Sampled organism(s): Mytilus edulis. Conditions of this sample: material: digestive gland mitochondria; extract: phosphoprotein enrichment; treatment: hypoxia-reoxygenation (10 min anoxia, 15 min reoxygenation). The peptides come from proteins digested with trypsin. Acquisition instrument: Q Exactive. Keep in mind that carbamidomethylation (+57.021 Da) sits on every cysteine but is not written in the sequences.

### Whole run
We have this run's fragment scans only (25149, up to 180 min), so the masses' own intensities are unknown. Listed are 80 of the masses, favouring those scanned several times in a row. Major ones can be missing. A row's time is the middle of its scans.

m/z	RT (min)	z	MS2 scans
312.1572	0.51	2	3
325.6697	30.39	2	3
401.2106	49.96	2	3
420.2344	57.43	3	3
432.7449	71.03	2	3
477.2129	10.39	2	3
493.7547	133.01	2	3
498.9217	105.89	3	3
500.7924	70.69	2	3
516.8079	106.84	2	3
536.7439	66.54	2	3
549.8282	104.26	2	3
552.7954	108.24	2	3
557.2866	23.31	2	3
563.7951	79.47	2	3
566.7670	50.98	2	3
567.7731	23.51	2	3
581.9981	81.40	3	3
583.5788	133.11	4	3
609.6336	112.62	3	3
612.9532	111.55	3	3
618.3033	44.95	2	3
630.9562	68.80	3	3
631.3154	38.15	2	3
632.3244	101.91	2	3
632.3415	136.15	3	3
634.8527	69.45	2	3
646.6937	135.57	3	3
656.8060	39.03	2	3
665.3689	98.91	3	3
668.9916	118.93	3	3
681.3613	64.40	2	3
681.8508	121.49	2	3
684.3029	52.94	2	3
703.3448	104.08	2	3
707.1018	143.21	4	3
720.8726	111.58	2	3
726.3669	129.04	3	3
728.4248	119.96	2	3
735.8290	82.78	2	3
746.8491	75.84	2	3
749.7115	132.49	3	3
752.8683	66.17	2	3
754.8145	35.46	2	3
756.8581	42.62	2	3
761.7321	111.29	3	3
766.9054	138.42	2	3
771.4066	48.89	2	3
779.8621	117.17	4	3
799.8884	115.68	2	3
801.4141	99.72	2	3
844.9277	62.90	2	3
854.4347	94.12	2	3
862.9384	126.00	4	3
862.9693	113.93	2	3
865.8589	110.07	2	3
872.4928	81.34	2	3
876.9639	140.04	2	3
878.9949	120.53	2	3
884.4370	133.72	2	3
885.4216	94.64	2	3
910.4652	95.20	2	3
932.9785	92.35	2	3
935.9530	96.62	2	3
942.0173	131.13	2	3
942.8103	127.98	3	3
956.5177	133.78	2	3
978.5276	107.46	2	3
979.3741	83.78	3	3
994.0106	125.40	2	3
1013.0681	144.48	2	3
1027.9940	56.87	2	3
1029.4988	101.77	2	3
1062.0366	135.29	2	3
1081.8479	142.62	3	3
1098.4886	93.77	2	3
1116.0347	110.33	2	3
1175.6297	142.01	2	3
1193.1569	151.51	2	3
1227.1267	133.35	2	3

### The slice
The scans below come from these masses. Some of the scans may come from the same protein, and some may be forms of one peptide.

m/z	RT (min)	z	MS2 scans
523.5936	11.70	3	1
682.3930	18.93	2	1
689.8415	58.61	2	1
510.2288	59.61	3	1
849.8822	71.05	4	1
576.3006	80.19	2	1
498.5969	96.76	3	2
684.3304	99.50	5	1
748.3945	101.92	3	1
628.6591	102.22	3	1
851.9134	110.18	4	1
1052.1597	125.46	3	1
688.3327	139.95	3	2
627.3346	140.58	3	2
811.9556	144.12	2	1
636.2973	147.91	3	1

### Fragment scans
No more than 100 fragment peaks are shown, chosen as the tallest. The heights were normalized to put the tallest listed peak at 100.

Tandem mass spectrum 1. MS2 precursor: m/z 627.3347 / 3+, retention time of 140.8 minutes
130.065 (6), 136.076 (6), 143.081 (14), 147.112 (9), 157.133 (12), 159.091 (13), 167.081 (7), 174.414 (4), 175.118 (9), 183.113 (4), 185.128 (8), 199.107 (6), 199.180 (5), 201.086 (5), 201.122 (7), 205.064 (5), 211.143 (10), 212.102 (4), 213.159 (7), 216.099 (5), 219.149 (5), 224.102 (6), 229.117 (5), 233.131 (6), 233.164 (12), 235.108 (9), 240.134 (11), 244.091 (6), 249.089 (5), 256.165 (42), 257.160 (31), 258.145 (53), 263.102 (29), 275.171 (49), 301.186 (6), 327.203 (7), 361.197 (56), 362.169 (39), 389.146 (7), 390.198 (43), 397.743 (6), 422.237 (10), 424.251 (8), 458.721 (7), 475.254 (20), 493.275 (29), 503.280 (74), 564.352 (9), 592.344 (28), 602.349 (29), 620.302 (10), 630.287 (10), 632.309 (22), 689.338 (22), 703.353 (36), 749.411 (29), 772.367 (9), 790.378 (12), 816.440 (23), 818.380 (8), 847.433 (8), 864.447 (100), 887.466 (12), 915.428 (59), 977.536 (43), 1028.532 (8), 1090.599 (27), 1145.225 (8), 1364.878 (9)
Annotation:
b2	143.081
y1	147.112
int. AL-CO	157.133
int. AL	185.128
int. ID-CO	201.122
int. VL	213.159
int. GGT	216.099
int. ID	229.117
int. DF-CO	235.108
int. DQ	244.091
int. TM[Oxidation]	249.089
b3	256.165
y2-H2O	257.160
y2-NH3	258.145
int. DF	263.102
y2	275.171
b4	327.203
int. DFV	362.169
y3	390.198
int. TM[Oxidation]II	475.254
y4	503.280
y5	602.349
y6	749.411
b9-H2O	772.367
b9	790.378
y7-NH3	847.433
y7	864.447
y8	977.536
y9	1090.599
Rank 1: AALAGGTTM[Oxidation]IIDFVLDQK - firm
Protein: dihydropyrimidinase (MEDL_51072, A0A8S3UCQ4)

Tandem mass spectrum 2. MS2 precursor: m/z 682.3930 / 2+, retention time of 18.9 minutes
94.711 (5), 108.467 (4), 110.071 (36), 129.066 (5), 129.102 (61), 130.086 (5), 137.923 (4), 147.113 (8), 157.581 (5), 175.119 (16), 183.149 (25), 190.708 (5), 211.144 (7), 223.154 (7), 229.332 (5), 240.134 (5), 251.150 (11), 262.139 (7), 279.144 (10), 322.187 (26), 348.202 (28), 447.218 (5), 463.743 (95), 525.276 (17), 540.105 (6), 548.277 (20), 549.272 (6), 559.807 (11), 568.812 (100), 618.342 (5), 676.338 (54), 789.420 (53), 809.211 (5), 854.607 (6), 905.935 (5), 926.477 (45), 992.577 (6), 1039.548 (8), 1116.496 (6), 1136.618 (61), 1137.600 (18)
Annotation:
immonium H	110.071
y1	175.119
b2-NH3	211.144
int. IH-CO	223.154
int. IH	251.150
int. PIH	348.202
y8^2	463.743
y5	548.277
y10-H2O^2	559.807
y10^2	568.812
y11^2	618.342
y6	676.338
y7	789.420
y8	926.477
y9	1039.548
y10	1136.618
Rank 1: KVPIHLQSAQSR - firm
Protein: dihydropyrimidinase (MEDL_51072, A0A8S3UCQ4)

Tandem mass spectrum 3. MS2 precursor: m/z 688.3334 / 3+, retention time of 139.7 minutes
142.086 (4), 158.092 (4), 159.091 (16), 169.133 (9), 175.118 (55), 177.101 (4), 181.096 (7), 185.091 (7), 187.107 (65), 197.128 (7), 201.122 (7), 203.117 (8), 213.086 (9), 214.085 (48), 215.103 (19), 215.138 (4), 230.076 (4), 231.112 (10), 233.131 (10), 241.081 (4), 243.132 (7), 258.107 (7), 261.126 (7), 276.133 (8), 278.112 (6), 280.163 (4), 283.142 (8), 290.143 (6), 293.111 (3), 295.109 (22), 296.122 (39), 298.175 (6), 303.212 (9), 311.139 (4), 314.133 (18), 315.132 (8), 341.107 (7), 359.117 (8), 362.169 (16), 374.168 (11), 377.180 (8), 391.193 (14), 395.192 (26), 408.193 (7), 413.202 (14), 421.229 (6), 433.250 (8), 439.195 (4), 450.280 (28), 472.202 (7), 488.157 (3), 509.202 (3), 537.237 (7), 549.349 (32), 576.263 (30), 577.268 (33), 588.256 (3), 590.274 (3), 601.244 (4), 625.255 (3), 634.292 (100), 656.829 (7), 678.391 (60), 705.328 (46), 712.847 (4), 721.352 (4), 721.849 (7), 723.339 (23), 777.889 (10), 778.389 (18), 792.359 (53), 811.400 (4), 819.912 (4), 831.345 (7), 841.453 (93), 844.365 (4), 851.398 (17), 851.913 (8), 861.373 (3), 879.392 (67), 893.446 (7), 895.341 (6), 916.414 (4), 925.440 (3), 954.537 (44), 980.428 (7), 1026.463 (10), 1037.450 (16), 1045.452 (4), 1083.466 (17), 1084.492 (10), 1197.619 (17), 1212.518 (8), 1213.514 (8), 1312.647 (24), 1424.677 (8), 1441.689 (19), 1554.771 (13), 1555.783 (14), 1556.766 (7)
Annotation:
y1-NH3	158.092
y1	175.118
a2	187.107
b2	215.103
y2	303.212
int. EDN-H2O	341.107
int. EDN	359.117
b3	362.169
int. FM[Oxidation]L	408.193
y6^2	421.229
y3-NH3	433.250
y3	450.280
int. LEDN	472.202
int. EDNE	488.157
b4	509.202
int. FM[Oxidation]LE	537.237
y4	549.349
y10^2	656.829
y5	678.391
y11^2	721.352
y11^2 iso1	721.849
y12^2	777.889
y12^2 iso1	778.389
y6	841.453
y7	954.537
y9	1197.619
y10	1312.647
y11	1441.689
y12	1554.771
y12 iso1	1555.783
Rank 1: DVFM[Oxidation]LEDNELYEVFKR - firm
Protein: dihydropyrimidinase (MEDL_51072, A0A8S3UCQ4)

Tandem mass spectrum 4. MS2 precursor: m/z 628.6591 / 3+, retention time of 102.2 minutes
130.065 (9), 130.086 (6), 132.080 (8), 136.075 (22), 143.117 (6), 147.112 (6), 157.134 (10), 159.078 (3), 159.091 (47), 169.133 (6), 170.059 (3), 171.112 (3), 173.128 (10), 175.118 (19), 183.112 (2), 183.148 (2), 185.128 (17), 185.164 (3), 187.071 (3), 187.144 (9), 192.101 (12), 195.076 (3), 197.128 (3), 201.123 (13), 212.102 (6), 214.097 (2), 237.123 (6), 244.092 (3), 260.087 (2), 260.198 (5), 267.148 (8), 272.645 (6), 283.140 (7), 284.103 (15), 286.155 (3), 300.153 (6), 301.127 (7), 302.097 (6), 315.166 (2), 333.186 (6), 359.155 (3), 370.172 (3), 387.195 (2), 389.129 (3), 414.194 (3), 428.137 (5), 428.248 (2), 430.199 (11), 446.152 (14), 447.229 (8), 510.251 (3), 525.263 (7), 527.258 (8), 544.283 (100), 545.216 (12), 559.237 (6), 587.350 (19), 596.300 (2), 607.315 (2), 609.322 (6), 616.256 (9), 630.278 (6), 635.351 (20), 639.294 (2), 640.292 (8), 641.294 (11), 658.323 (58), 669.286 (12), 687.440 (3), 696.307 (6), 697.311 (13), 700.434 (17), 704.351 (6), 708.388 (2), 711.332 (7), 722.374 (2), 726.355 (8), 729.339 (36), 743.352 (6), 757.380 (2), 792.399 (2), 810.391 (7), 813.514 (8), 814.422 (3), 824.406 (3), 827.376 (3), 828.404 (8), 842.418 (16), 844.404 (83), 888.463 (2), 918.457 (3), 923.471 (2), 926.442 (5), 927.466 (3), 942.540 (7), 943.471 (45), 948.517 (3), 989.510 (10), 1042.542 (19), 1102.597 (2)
Annotation:
int. AV-CO	143.117
a2	157.134
int. AS	159.078
immonium W	159.091
int. AV	171.112
y1	175.118
b2	185.128
int. DA	187.071
int. NP	212.102
int. GSD	260.087
y5^2	272.645
int. PNA	283.140
int. VW	286.155
int. ADI	300.153
int. WN	301.127
int. DAD	302.097
int. AVGS	315.166
y3	333.186
int. VGSD	359.155
int. PNAS	370.172
int. SDAD	389.129
y7-NH3^2	414.194
b5	428.248
y4-NH3	430.199
y4	447.229
b6-H2O	525.263
y5-NH3	527.258
y5	544.283
b7-H2O	596.300
y6-NH3	641.294
y6	658.323
b8-H2O	711.332
b8	729.339
b9-H2O	824.406
y7-NH3	827.376
b9	842.418
y7	844.404
y8-NH3	926.442
y8	943.471
y9	1042.542
Rank 1: IAVGSDADIVVWNPNASR - firm
Protein: dihydropyrimidinase (MEDL_51072, A0A8S3UCQ4)

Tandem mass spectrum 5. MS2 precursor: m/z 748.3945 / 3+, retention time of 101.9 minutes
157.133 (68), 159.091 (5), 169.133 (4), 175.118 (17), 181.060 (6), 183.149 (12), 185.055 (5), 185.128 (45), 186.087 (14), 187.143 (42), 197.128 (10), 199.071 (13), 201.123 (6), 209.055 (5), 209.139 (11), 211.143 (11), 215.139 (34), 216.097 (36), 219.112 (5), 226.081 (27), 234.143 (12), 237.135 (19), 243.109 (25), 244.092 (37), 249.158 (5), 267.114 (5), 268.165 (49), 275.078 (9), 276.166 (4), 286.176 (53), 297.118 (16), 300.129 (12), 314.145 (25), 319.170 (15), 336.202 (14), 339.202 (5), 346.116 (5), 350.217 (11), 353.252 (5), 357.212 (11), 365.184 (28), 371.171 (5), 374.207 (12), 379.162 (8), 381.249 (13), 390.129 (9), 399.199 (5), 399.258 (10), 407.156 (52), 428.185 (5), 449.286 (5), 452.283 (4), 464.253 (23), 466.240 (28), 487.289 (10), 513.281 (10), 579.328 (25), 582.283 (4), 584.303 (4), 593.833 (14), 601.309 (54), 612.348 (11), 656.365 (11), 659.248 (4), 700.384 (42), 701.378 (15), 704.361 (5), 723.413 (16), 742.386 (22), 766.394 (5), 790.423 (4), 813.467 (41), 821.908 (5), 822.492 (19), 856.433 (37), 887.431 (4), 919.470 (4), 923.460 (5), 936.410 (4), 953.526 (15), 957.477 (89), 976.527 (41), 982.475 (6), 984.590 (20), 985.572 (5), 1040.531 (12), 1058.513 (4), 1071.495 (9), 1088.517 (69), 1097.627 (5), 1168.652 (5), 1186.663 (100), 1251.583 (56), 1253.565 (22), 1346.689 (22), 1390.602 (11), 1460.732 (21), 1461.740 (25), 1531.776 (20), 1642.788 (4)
Annotation:
a2	157.133
b2	185.128
y2	234.143
b3-H2O	268.165
b3	286.176
int. ANQ	314.145
int. VHV	336.202
int. ANC	346.116
int. IVH	350.217
y3	365.184
int. CPL	371.171
int. PLY	374.207
b4-H2O	381.249
b4	399.258
int. NQAN	428.185
int. IVHV	449.286
b5-H2O	452.283
y4	464.253
int. PLYI	487.289
int. YIVH	513.281
y10^2	593.833
y5	601.309
y6	700.384
int. PLYIVH	723.413
p-H2O^3	742.386
y13^2	766.394
y7	813.467
y14-NH3^2	821.908
y15^2	887.431
y8	976.527
b19-NH3^2	1040.531
y10-H2O	1168.652
y10	1186.663
y11	1346.689
y12	1460.732
y12 iso1	1461.740
y13	1531.776
y14-NH3	1642.788
Rank 1: AITLANQANCPLYIVHVMSK - firm
Protein: dihydropyrimidinase (MEDL_51072, A0A8S3UCQ4)

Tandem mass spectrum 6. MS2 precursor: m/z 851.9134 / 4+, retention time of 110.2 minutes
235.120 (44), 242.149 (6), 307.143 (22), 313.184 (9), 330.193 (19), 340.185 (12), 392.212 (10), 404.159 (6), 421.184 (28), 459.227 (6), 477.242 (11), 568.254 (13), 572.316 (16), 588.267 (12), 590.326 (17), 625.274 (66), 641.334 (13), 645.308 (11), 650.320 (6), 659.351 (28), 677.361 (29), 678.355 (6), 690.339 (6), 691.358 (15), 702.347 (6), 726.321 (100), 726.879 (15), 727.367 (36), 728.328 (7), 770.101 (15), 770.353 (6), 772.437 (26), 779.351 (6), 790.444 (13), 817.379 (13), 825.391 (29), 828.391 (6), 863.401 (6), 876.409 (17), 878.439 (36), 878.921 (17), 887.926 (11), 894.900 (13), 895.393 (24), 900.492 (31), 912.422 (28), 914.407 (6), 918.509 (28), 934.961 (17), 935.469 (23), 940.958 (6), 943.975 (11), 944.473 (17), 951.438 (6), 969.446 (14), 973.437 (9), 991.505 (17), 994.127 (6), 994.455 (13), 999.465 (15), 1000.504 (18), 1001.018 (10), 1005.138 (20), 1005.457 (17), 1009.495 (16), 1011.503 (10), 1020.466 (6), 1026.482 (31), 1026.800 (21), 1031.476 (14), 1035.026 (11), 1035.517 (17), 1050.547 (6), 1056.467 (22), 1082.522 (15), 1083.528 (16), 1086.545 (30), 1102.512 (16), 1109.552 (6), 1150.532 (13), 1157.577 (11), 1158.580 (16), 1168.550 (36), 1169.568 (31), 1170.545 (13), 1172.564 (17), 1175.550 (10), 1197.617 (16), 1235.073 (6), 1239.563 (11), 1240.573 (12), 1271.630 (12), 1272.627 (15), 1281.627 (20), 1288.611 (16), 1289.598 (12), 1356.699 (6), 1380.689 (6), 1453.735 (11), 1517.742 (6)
Annotation:
y4	392.212
y6	702.347
y7	817.379
y16^2	894.900
y8-H2O	914.407
y17^2	951.438
y9	1031.476
y10	1102.512
y11	1239.563
y11 iso1	1240.573
Rank 1: LVIPGGIDTHTHMQLPFM[Oxidation]GTHAVDDFYSGTK with an M+3 precursor - fair; alternatively LVIPGGIDTHTHMQ[Deamidated]LPFM[Oxidation]GTHAVDDFYSGTK with an M+2 precursor - speculative
The 1 Da shift has two readings: isotope or deamidation.
Protein: dihydropyrimidinase (MEDL_51072, A0A8S3UCQ4)

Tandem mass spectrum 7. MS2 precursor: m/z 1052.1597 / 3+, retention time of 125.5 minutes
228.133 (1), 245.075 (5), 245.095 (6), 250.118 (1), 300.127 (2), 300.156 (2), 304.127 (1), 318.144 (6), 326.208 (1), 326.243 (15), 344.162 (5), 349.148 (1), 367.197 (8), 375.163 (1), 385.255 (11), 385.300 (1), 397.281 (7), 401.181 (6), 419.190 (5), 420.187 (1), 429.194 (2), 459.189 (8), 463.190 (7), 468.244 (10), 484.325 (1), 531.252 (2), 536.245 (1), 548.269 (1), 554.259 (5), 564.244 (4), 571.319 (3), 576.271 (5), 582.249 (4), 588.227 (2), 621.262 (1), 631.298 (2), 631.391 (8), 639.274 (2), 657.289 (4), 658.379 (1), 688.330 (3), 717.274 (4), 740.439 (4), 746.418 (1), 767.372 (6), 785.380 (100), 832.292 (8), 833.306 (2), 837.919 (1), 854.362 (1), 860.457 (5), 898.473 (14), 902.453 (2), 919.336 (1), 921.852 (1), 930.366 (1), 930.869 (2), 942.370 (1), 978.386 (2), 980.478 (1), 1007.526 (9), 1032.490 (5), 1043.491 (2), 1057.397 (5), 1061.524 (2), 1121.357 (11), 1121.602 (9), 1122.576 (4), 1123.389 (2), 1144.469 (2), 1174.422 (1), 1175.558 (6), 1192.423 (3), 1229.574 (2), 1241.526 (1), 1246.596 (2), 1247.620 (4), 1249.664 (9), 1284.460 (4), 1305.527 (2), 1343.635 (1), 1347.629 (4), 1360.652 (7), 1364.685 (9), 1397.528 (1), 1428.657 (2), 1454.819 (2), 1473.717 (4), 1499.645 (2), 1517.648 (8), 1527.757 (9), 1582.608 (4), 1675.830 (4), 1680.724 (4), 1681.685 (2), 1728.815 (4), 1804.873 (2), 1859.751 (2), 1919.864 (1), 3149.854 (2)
Annotation:
int. IN	228.133
int. DE	245.075
int. PM[Oxidation]	245.095
int. NAN	300.127
int. PGY	318.144
b3	326.243
int. PM[Oxidation]V	344.162
int. ANY	349.148
y3	367.197
b4	397.281
int. PGYT	419.190
int. PM[Oxidation]VD	459.189
int. NANY	463.190
y4	468.244
y5	631.298
int. PGYTYG	639.274
y6	688.330
int. PM[Oxidation]VDEE	717.274
b7	740.439
y7-H2O	767.372
y7	785.380
y8	898.473
y9	1061.524
y10	1175.558
y11-NH3	1229.574
y11	1246.596
y12-NH3	1343.635
y12	1360.652
y13	1473.717
b14-H2O	1499.645
b14	1517.648
b15	1680.724
Rank 1: VILAPM[Oxidation]VDEEDSSDYINANYIPGYTYGK with an M+1 precursor - firm
Protein: protein-tyrosine-phosphatase (MEDL_67683, A0A8S3VEM1)

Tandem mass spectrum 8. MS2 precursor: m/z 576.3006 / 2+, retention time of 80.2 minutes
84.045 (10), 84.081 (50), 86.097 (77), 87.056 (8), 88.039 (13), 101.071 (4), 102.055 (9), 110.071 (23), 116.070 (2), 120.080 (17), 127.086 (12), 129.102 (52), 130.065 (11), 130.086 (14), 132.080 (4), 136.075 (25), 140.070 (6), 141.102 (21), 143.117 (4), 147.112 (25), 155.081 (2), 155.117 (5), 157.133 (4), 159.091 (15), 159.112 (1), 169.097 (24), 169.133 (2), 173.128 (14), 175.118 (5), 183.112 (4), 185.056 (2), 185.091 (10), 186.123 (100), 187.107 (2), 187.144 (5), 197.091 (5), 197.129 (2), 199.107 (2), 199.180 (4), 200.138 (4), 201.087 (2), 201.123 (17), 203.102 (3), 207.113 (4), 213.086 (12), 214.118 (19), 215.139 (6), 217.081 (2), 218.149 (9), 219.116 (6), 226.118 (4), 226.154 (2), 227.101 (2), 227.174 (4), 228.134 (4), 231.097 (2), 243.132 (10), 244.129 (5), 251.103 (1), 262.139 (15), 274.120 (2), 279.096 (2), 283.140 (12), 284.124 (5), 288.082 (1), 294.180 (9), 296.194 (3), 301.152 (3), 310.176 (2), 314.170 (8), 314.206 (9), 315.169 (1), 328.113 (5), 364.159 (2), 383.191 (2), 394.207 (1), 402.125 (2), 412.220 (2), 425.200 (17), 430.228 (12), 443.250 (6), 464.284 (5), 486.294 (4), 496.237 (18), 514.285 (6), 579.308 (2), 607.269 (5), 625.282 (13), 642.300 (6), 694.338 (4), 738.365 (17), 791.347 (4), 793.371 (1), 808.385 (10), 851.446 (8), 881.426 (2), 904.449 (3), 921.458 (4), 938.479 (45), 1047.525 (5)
Annotation:
immonium E-H2O	84.045
immonium K-NH3	84.081
immonium L/I	86.097
a1	87.056
immonium D	88.039
immonium E	102.055
y1-H2O	129.102
y1-NH3	130.086
immonium Y	136.075
y1	147.112
int. VS-CO	159.112
int. VS-H2O	169.097
int. SL-CO	173.128
int. SL-H2O	183.112
a2	186.123
int. VS	187.107
b2-NH3	197.091
int. LL-CO	199.180
int. EA	201.087
int. SL	201.123
b2	214.118
int. LE-CO	215.139
int. LL	227.174
int. LE	243.132
y2-H2O	244.129
int. YD-CO	251.103
y2	262.139
int. YD	279.096
b3-H2O	283.140
b3-NH3	284.124
int. SLL-H2O	296.194
b3	301.152
int. LEA	314.170
int. SLL	314.206
y3	425.200
int. SLLE	443.250
y4	496.237
y5-H2O	607.269
y5	625.282
y6	738.365
y7	851.446
y8-NH3	921.458
y8	938.479
Rank 1: NVSLLEAYDK - firm
Protein: dihydropyrimidinase (MEDL_51072, A0A8S3UCQ4)

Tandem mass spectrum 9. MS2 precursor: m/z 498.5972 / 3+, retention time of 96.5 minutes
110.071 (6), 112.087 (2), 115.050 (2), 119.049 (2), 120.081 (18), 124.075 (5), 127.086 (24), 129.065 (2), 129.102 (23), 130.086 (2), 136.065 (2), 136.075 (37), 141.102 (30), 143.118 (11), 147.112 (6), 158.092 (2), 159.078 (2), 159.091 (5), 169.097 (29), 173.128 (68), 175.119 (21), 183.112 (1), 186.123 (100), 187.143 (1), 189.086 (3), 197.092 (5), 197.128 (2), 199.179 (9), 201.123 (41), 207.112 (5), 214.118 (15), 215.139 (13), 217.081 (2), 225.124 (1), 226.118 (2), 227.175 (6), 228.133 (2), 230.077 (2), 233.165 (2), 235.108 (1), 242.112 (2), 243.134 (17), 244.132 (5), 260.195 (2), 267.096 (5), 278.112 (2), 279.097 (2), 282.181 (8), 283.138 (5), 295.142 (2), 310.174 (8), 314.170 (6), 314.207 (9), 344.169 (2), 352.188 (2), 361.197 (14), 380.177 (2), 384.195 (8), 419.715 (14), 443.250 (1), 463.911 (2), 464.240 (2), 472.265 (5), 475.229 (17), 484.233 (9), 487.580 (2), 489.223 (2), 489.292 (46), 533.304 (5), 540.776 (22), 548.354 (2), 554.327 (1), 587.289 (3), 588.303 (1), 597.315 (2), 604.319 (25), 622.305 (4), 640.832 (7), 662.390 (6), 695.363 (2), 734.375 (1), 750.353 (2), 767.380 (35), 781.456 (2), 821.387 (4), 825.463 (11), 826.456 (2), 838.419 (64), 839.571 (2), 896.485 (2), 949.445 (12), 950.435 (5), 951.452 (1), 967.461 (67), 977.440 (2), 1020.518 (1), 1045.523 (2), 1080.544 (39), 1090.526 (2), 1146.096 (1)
Against scan 8, this peptide measures about 342.18 Da heavier. Shared peaks include that scan's b2. Shifted by that mass: scan 8's y1 to 489.292 (y3 here), y2 to 604.319 (y4 here), y3 to 767.380 (y5 here), y4 to 838.419 (y6 here), y5 to 967.461 (y7 here).
Annotation:
immonium R-NH3	112.087
immonium Y	136.075
y1-NH3	158.092
immonium W	159.091
int. SL-CO	173.128
y1	175.119
int. SL-H2O	183.112
a2	186.123
b2-NH3	197.092
int. LL-CO	199.179
int. SL	201.123
int. AY-CO	207.112
b2	214.118
int. LE-CO	215.139
int. LE-H2O	225.124
int. LL	227.175
int. AY	235.108
int. LE	243.134
int. YD	279.097
b3-H2O	283.138
int. LEA	314.170
int. SLL	314.207
y2-NH3	344.169
y2	361.197
y5^2	384.195
y6^2	419.715
int. SLLE	443.250
y3-NH3	472.265
y7-H2O^2	475.229
y7^2	484.233
y3	489.292
y8^2	540.776
y4-NH3	587.289
y9^2	597.315
y4	604.319
y10^2	640.832
y5-NH3	750.353
y5	767.380
y6-NH3	821.387
y6	838.419
y7-H2O	949.445
y7-NH3	950.435
y7	967.461
y8	1080.544
Rank 1: NVSLLEAYDKWR - firm
Protein: dihydropyrimidinase (MEDL_51072, A0A8S3UCQ4)

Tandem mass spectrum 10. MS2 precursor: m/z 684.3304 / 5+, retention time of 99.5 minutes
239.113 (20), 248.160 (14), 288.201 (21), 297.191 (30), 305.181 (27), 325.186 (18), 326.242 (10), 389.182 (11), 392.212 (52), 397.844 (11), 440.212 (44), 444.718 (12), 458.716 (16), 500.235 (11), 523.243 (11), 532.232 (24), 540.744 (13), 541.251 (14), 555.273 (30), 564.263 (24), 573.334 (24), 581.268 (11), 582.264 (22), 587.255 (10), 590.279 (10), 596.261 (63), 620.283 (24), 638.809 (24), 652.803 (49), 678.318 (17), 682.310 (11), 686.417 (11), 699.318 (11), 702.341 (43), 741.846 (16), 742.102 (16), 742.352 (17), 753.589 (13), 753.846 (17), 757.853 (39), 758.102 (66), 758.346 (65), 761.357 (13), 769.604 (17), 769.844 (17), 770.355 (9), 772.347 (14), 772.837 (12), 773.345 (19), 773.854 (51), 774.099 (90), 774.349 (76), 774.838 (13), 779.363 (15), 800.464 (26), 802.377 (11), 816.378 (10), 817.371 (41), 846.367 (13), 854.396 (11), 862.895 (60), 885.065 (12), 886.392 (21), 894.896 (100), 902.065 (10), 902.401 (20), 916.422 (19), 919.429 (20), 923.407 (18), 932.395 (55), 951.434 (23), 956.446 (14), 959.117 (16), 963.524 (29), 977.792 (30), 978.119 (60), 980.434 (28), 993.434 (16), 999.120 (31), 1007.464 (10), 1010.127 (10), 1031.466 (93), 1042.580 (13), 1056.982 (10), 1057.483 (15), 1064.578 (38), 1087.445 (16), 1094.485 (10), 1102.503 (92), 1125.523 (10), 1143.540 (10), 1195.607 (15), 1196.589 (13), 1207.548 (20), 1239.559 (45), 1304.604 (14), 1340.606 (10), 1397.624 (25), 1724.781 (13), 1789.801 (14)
Annotation:
y2	248.160
y3	305.181
int. IPGG	325.186
b3	326.242
int. M[Oxidation]QL	389.182
y4	392.212
int. PGGID	440.212
y5	555.273
y11^2	620.283
y13^2	699.318
y6	702.341
y14^2	772.837
y14^2 iso1	773.345
y7	817.371
y15^2	846.367
y16-CH4SO^2	862.895
y23^3	885.065
y16-NH3^2	886.392
y16^2	894.896
y24^3	923.407
y8	932.395
y17^2	951.434
y27^3	999.120
y9	1031.466
b29^3	1057.483
y10	1102.503
y11	1239.559
y12	1340.606
y13	1397.624
y16-CH4SO	1724.781
Rank 1: LVIPGGIDTHTHM[Oxidation]QLPFM[Oxidation]GTHAVDDFYSGTK - firm
Protein: dihydropyrimidinase (MEDL_51072, A0A8S3UCQ4)

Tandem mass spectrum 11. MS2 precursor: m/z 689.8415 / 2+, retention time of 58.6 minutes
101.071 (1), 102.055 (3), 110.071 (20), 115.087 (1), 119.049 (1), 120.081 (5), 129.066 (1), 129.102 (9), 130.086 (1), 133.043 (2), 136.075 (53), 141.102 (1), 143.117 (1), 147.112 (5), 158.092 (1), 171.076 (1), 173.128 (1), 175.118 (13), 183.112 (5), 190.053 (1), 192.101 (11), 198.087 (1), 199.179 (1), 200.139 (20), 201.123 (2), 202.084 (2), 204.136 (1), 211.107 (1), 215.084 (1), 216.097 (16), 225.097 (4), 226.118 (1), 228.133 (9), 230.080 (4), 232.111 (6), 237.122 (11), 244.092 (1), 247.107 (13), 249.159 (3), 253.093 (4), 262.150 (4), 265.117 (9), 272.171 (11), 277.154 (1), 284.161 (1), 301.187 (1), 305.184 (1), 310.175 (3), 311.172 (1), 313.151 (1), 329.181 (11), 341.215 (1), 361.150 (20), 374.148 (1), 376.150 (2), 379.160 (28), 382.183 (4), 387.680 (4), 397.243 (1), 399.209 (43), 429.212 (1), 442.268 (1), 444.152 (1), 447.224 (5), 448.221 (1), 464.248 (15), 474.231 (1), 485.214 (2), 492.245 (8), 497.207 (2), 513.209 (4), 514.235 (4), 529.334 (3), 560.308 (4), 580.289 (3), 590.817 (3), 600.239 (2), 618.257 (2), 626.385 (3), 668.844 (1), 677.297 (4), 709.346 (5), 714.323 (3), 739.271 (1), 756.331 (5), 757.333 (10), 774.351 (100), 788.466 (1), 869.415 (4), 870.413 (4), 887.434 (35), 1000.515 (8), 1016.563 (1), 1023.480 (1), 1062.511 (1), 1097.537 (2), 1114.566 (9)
Annotation:
immonium H	110.071
immonium Y	136.075
y1-NH3	158.092
y1	175.118
int. TN-H2O	198.087
int. NI-CO	200.139
int. TN	216.097
int. HS	225.097
int. NI	228.133
a2	237.122
b2-H2O	247.107
int. DH	253.093
y2	262.150
b2	265.117
int. TNI-H2O	311.172
int. TNI	329.181
int. NIL	341.215
b3-H2O	361.150
int. PYD	376.150
b3	379.160
y3-NH3	382.183
y6^2	387.680
y3	399.209
int. TNIL	442.268
a4	464.248
b4-H2O	474.231
b4	492.245
y4-NH3	497.207
int. PYDH	513.209
y4	514.235
int. PYDHS	600.239
y5	677.297
y6	774.351
y7-NH3	870.413
y7	887.434
y8	1000.515
y9-NH3	1097.537
y9	1114.566
Rank 1: YTNILPYDHSR - firm
Protein: protein-tyrosine-phosphatase (MEDL_67683, A0A8S3VEM1)

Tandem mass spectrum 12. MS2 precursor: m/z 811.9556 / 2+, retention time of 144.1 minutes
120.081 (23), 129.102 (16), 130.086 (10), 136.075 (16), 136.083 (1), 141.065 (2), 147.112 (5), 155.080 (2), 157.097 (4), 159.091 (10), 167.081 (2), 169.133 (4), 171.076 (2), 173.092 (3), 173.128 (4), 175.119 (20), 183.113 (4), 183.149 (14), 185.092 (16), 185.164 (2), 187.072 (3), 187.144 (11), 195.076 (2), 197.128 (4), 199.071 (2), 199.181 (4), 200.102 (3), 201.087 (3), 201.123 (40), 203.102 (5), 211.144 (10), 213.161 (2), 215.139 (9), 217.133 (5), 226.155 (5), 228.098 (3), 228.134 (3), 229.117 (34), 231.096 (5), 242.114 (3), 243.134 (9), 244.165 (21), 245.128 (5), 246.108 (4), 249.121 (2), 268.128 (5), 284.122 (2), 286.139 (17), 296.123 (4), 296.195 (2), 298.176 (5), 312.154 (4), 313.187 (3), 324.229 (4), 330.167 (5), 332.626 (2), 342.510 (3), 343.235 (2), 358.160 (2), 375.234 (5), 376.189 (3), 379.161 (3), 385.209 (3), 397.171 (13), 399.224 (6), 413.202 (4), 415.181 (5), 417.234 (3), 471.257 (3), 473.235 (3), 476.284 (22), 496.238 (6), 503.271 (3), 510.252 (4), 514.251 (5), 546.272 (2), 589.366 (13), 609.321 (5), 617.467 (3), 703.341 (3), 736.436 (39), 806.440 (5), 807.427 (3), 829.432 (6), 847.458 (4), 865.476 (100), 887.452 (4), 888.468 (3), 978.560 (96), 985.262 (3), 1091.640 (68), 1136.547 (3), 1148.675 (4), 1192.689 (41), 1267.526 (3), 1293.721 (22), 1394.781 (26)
Annotation:
immonium F	120.081
y1	175.119
int. TT-H2O	185.092
int. TL-CO	187.144
int. TL-H2O	197.128
a2	201.123
int. TT	203.102
int. TL	215.139
b2	229.117
int. ET	231.096
int. IE	243.134
b3-H2O	312.154
b3	330.167
y3	375.234
b4-H2O	413.202
int. TTTL	417.234
y4	476.284
b5-H2O	514.251
y5	589.366
y6	736.436
y7-H2O	847.458
y7	865.476
y8	978.560
y9	1091.640
y10	1192.689
y11	1293.721
y12	1394.781
Rank 1: VETTTLIEFITTVR - firm
Protein: protein-tyrosine-phosphatase (MEDL_67683, A0A8S3VEM1)

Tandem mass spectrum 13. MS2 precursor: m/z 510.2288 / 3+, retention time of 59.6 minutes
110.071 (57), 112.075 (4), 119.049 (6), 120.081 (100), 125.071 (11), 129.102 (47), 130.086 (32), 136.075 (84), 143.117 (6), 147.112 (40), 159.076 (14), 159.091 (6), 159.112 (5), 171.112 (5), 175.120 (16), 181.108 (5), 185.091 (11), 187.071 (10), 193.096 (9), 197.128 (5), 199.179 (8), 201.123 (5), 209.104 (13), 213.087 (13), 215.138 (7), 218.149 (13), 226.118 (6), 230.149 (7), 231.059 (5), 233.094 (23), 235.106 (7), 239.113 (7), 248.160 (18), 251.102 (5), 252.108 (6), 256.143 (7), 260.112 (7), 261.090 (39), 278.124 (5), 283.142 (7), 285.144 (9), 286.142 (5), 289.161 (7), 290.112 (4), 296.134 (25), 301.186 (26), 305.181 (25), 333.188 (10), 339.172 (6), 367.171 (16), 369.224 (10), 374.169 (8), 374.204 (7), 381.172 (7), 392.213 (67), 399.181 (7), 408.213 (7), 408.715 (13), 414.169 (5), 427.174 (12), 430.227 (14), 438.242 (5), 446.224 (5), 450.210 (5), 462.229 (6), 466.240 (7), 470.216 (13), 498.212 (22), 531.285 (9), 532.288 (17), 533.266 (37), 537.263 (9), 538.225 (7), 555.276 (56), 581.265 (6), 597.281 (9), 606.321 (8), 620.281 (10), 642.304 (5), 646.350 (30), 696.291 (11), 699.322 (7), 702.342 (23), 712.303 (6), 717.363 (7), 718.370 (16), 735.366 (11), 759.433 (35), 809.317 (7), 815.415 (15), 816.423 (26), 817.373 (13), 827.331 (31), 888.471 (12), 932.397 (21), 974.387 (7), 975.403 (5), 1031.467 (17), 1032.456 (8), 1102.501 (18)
Relative to scan 10, this peptide measures about 1888.95 Da lighter. Recurring here: scan 10's y5, y6, y7, y8, y9, y10, y11^2 and y13^2.
Annotation:
immonium H	110.071
immonium F	120.081
y1-H2O	129.102
y1-NH3	130.086
immonium Y	136.075
int. AV-CO	143.117
y1	147.112
int. GT	159.076
int. AV	171.112
int. HA-CO	181.108
int. HA	209.104
y2-H2O	230.149
int. DD	231.059
int. TH	239.113
y2	248.160
int. YS	251.102
int. GTH-H2O	278.124
b3	290.112
int. GTH	296.134
y3	305.181
int. GTHA	367.171
y4-H2O	374.204
y4	392.213
a4	399.181
b8^2	414.169
b4	427.174
a5	470.216
b5	498.212
y5-H2O	537.263
y5	555.276
b6	597.281
y11^2	620.281
y13^2	699.322
y6	702.342
b7	712.303
b8-H2O	809.317
y7	817.373
b8	827.331
y8	932.397
y9	1031.467
y10	1102.501
Rank 1: MGTHAVDDFYSGTK - firm
Protein: dihydropyrimidinase (MEDL_51072, A0A8S3UCQ4)

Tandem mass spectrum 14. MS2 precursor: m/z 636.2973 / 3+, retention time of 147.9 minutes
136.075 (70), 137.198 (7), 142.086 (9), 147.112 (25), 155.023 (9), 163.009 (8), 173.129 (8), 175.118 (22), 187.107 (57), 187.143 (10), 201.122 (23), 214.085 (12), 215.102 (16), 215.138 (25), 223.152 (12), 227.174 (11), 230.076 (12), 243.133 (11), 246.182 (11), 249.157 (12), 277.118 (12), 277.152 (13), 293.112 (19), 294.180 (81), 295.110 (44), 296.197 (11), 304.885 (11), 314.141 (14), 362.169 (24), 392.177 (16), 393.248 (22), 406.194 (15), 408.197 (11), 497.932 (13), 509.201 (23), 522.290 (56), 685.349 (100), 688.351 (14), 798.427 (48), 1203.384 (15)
Relative to scan 3, this peptide measures about 156.11 Da lighter. Recurring here: scan 3's b2, b3 and b4. Moved by the same mass: scan 3's y3 to 294.180 (y2 here), y4 to 393.248 (y3 here), y5 to 522.290 (y4 here), y6 to 685.349 (y5 here), y7 to 798.427 (y6 here).
Annotation:
immonium Y	136.075
y1	147.112
a2	187.107
b2	215.102
int. LE-CO	215.138
int. DN	230.076
int. LE	243.133
y2-NH3	277.152
int. YE	293.112
y2	294.180
int. FM[Oxidation]	295.110
b3	362.169
int. YEV	392.177
y3	393.248
int. ELY	406.194
b4	509.201
y4	522.290
y5	685.349
y6	798.427
Rank 1: DVFM[Oxidation]LEDNELYEVFK - firm
Protein: dihydropyrimidinase (MEDL_51072, A0A8S3UCQ4)

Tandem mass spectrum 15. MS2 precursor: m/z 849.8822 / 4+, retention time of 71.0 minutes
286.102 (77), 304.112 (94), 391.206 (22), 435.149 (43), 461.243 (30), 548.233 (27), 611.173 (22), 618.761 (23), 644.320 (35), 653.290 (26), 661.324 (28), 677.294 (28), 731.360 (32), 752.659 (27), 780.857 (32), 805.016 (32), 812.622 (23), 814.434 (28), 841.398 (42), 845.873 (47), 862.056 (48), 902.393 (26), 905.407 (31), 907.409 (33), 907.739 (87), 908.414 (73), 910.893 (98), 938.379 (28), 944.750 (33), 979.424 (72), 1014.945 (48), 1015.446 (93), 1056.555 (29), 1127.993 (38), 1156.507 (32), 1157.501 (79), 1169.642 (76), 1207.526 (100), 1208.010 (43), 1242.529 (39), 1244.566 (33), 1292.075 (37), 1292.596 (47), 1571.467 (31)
Annotation:
b3-H2O	286.102
b3	304.112
b4	435.149
y4	461.243
b5	548.233
y16^3	653.290
y6	661.324
y13^2	780.857
y21^3	805.016
y15-NH3^2	902.393
y24^3	907.409
y24^3 iso1	907.739
y15^2	910.893
y16^2	979.424
y17^2	1014.945
y17^2 iso1	1015.446
y19^2	1127.993
y20^2	1156.507
y11	1244.566
y23^2	1292.075
Rank 1: SSEMIQHGITGPEAHEMCRPEEVEAEATNR with an M+1 precursor - firm
Protein: dihydropyrimidinase (MEDL_51072, A0A8S3UCQ4)

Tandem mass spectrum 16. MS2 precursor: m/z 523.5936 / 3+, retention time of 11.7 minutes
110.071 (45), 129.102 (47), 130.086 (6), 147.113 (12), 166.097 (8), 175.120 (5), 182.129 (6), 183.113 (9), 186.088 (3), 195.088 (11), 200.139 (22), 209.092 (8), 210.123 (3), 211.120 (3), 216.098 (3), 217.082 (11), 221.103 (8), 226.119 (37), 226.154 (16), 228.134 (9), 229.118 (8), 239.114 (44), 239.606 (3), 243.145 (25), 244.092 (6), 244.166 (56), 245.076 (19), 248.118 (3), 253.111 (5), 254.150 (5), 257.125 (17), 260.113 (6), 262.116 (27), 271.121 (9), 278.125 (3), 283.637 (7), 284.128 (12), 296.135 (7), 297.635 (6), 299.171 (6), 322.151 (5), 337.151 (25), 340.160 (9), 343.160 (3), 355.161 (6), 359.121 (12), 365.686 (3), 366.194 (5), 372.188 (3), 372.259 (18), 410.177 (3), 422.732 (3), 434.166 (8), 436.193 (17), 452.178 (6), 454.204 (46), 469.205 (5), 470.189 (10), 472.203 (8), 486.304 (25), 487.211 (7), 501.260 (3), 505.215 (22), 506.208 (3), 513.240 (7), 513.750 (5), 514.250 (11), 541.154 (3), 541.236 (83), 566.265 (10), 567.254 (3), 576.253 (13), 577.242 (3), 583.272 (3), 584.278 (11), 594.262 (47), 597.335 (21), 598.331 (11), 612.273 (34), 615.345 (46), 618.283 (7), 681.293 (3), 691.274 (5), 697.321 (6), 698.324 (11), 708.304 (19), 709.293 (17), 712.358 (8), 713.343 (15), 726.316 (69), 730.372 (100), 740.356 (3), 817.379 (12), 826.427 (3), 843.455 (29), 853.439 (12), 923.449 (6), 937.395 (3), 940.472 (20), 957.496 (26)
Annotation:
immonium H	110.071
y1-H2O	129.102
y1-NH3	130.086
y1	147.113
int. AN	186.088
int. NL-CO	200.139
a2	211.120
int. TN	216.098
int. DE-CO	217.082
b2-H2O	221.103
y2-H2O	226.154
int. NL	228.134
int. LD	229.118
b2	239.114
int. NK	243.145
int. EN	244.092
y2	244.166
int. DE	245.076
b5-H2O^2	262.116
b5^2	271.121
b6-H2O^2	297.635
y5-H2O^2	299.171
b3-H2O	322.151
b3	340.160
int. NLD	343.160
int. DEN	359.121
y6^2	365.686
int. ENK	372.188
y3	372.259
b4-H2O	436.193
b4	454.204
b9-NH3^2	469.205
int. NLDE	472.203
y4	486.304
int. DENK	487.211
a5	513.240
b5	541.236
a6	584.278
b6-H2O	594.262
y5-H2O	597.335
b6	612.273
y5	615.345
a7	698.324
b7-H2O	708.304
b7-NH3	709.293
y6-H2O	712.358
y6-NH3	713.343
b7	726.316
y6	730.372
y7-NH3	826.427
y7	843.455
b9-NH3	937.395
y8-NH3	940.472
y8	957.496
Rank 1: HTTNSANLDENKPK - firm
Protein: protein-tyrosine-phosphatase (MEDL_67683, A0A8S3VEM1)

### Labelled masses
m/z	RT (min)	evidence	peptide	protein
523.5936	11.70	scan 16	HTTNSANLDENKPK	protein-tyrosine-phosphatase (A0A8S3VEM1)
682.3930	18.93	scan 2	KVPIHLQSAQSR	dihydropyrimidinase (A0A8S3UCQ4)
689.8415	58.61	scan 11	YTNILPYDHSR	protein-tyrosine-phosphatase (A0A8S3VEM1)
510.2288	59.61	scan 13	MGTHAVDDFYSGTK	dihydropyrimidinase (A0A8S3UCQ4)
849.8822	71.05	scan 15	SSEMIQHGITGPEAHEMCRPEEVEAEATNR with an M+1 precursor	dihydropyrimidinase (A0A8S3UCQ4)
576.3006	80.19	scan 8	NVSLLEAYDK	dihydropyrimidinase (A0A8S3UCQ4)
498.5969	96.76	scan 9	NVSLLEAYDKWR	dihydropyrimidinase (A0A8S3UCQ4)
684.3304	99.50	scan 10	LVIPGGIDTHTHM[Oxidation]QLPFM[Oxidation]GTHAVDDFYSGTK	dihydropyrimidinase (A0A8S3UCQ4)
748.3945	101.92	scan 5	AITLANQANCPLYIVHVMSK	dihydropyrimidinase (A0A8S3UCQ4)
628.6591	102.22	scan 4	IAVGSDADIVVWNPNASR	dihydropyrimidinase (A0A8S3UCQ4)
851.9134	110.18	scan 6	LVIPGGIDTHTHMQLPFM[Oxidation]GTHAVDDFYSGTK with an M+3 precursor (uncertain)	dihydropyrimidinase (A0A8S3UCQ4)
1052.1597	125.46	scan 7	VILAPM[Oxidation]VDEEDSSDYINANYIPGYTYGK with an M+1 precursor	protein-tyrosine-phosphatase (A0A8S3VEM1)
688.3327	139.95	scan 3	DVFM[Oxidation]LEDNELYEVFKR	dihydropyrimidinase (A0A8S3UCQ4)
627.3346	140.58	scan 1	AALAGGTTM[Oxidation]IIDFVLDQK	dihydropyrimidinase (A0A8S3UCQ4)
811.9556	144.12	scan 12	VETTTLIEFITTVR	protein-tyrosine-phosphatase (A0A8S3VEM1)
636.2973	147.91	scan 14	DVFM[Oxidation]LEDNELYEVFK	dihydropyrimidinase (A0A8S3UCQ4)

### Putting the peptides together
- Scans 1, 2, 3, 4, 5, 6, 8, 9, 10, 13, 14 and 15: 11 peptides of dihydropyrimidinase (MEDL_51072, A0A8S3UCQ4). These scans cover residues 8-19, 67-127, 175-190, 212-261 and 391-408 of its 587 residues.
- Scans 7, 11, 12 and 16: 4 peptides of protein-tyrosine-phosphatase (MEDL_67683, A0A8S3VEM1). These scans cover residues 850-863, 866-904 and 1007-1020 of its 1117 residues.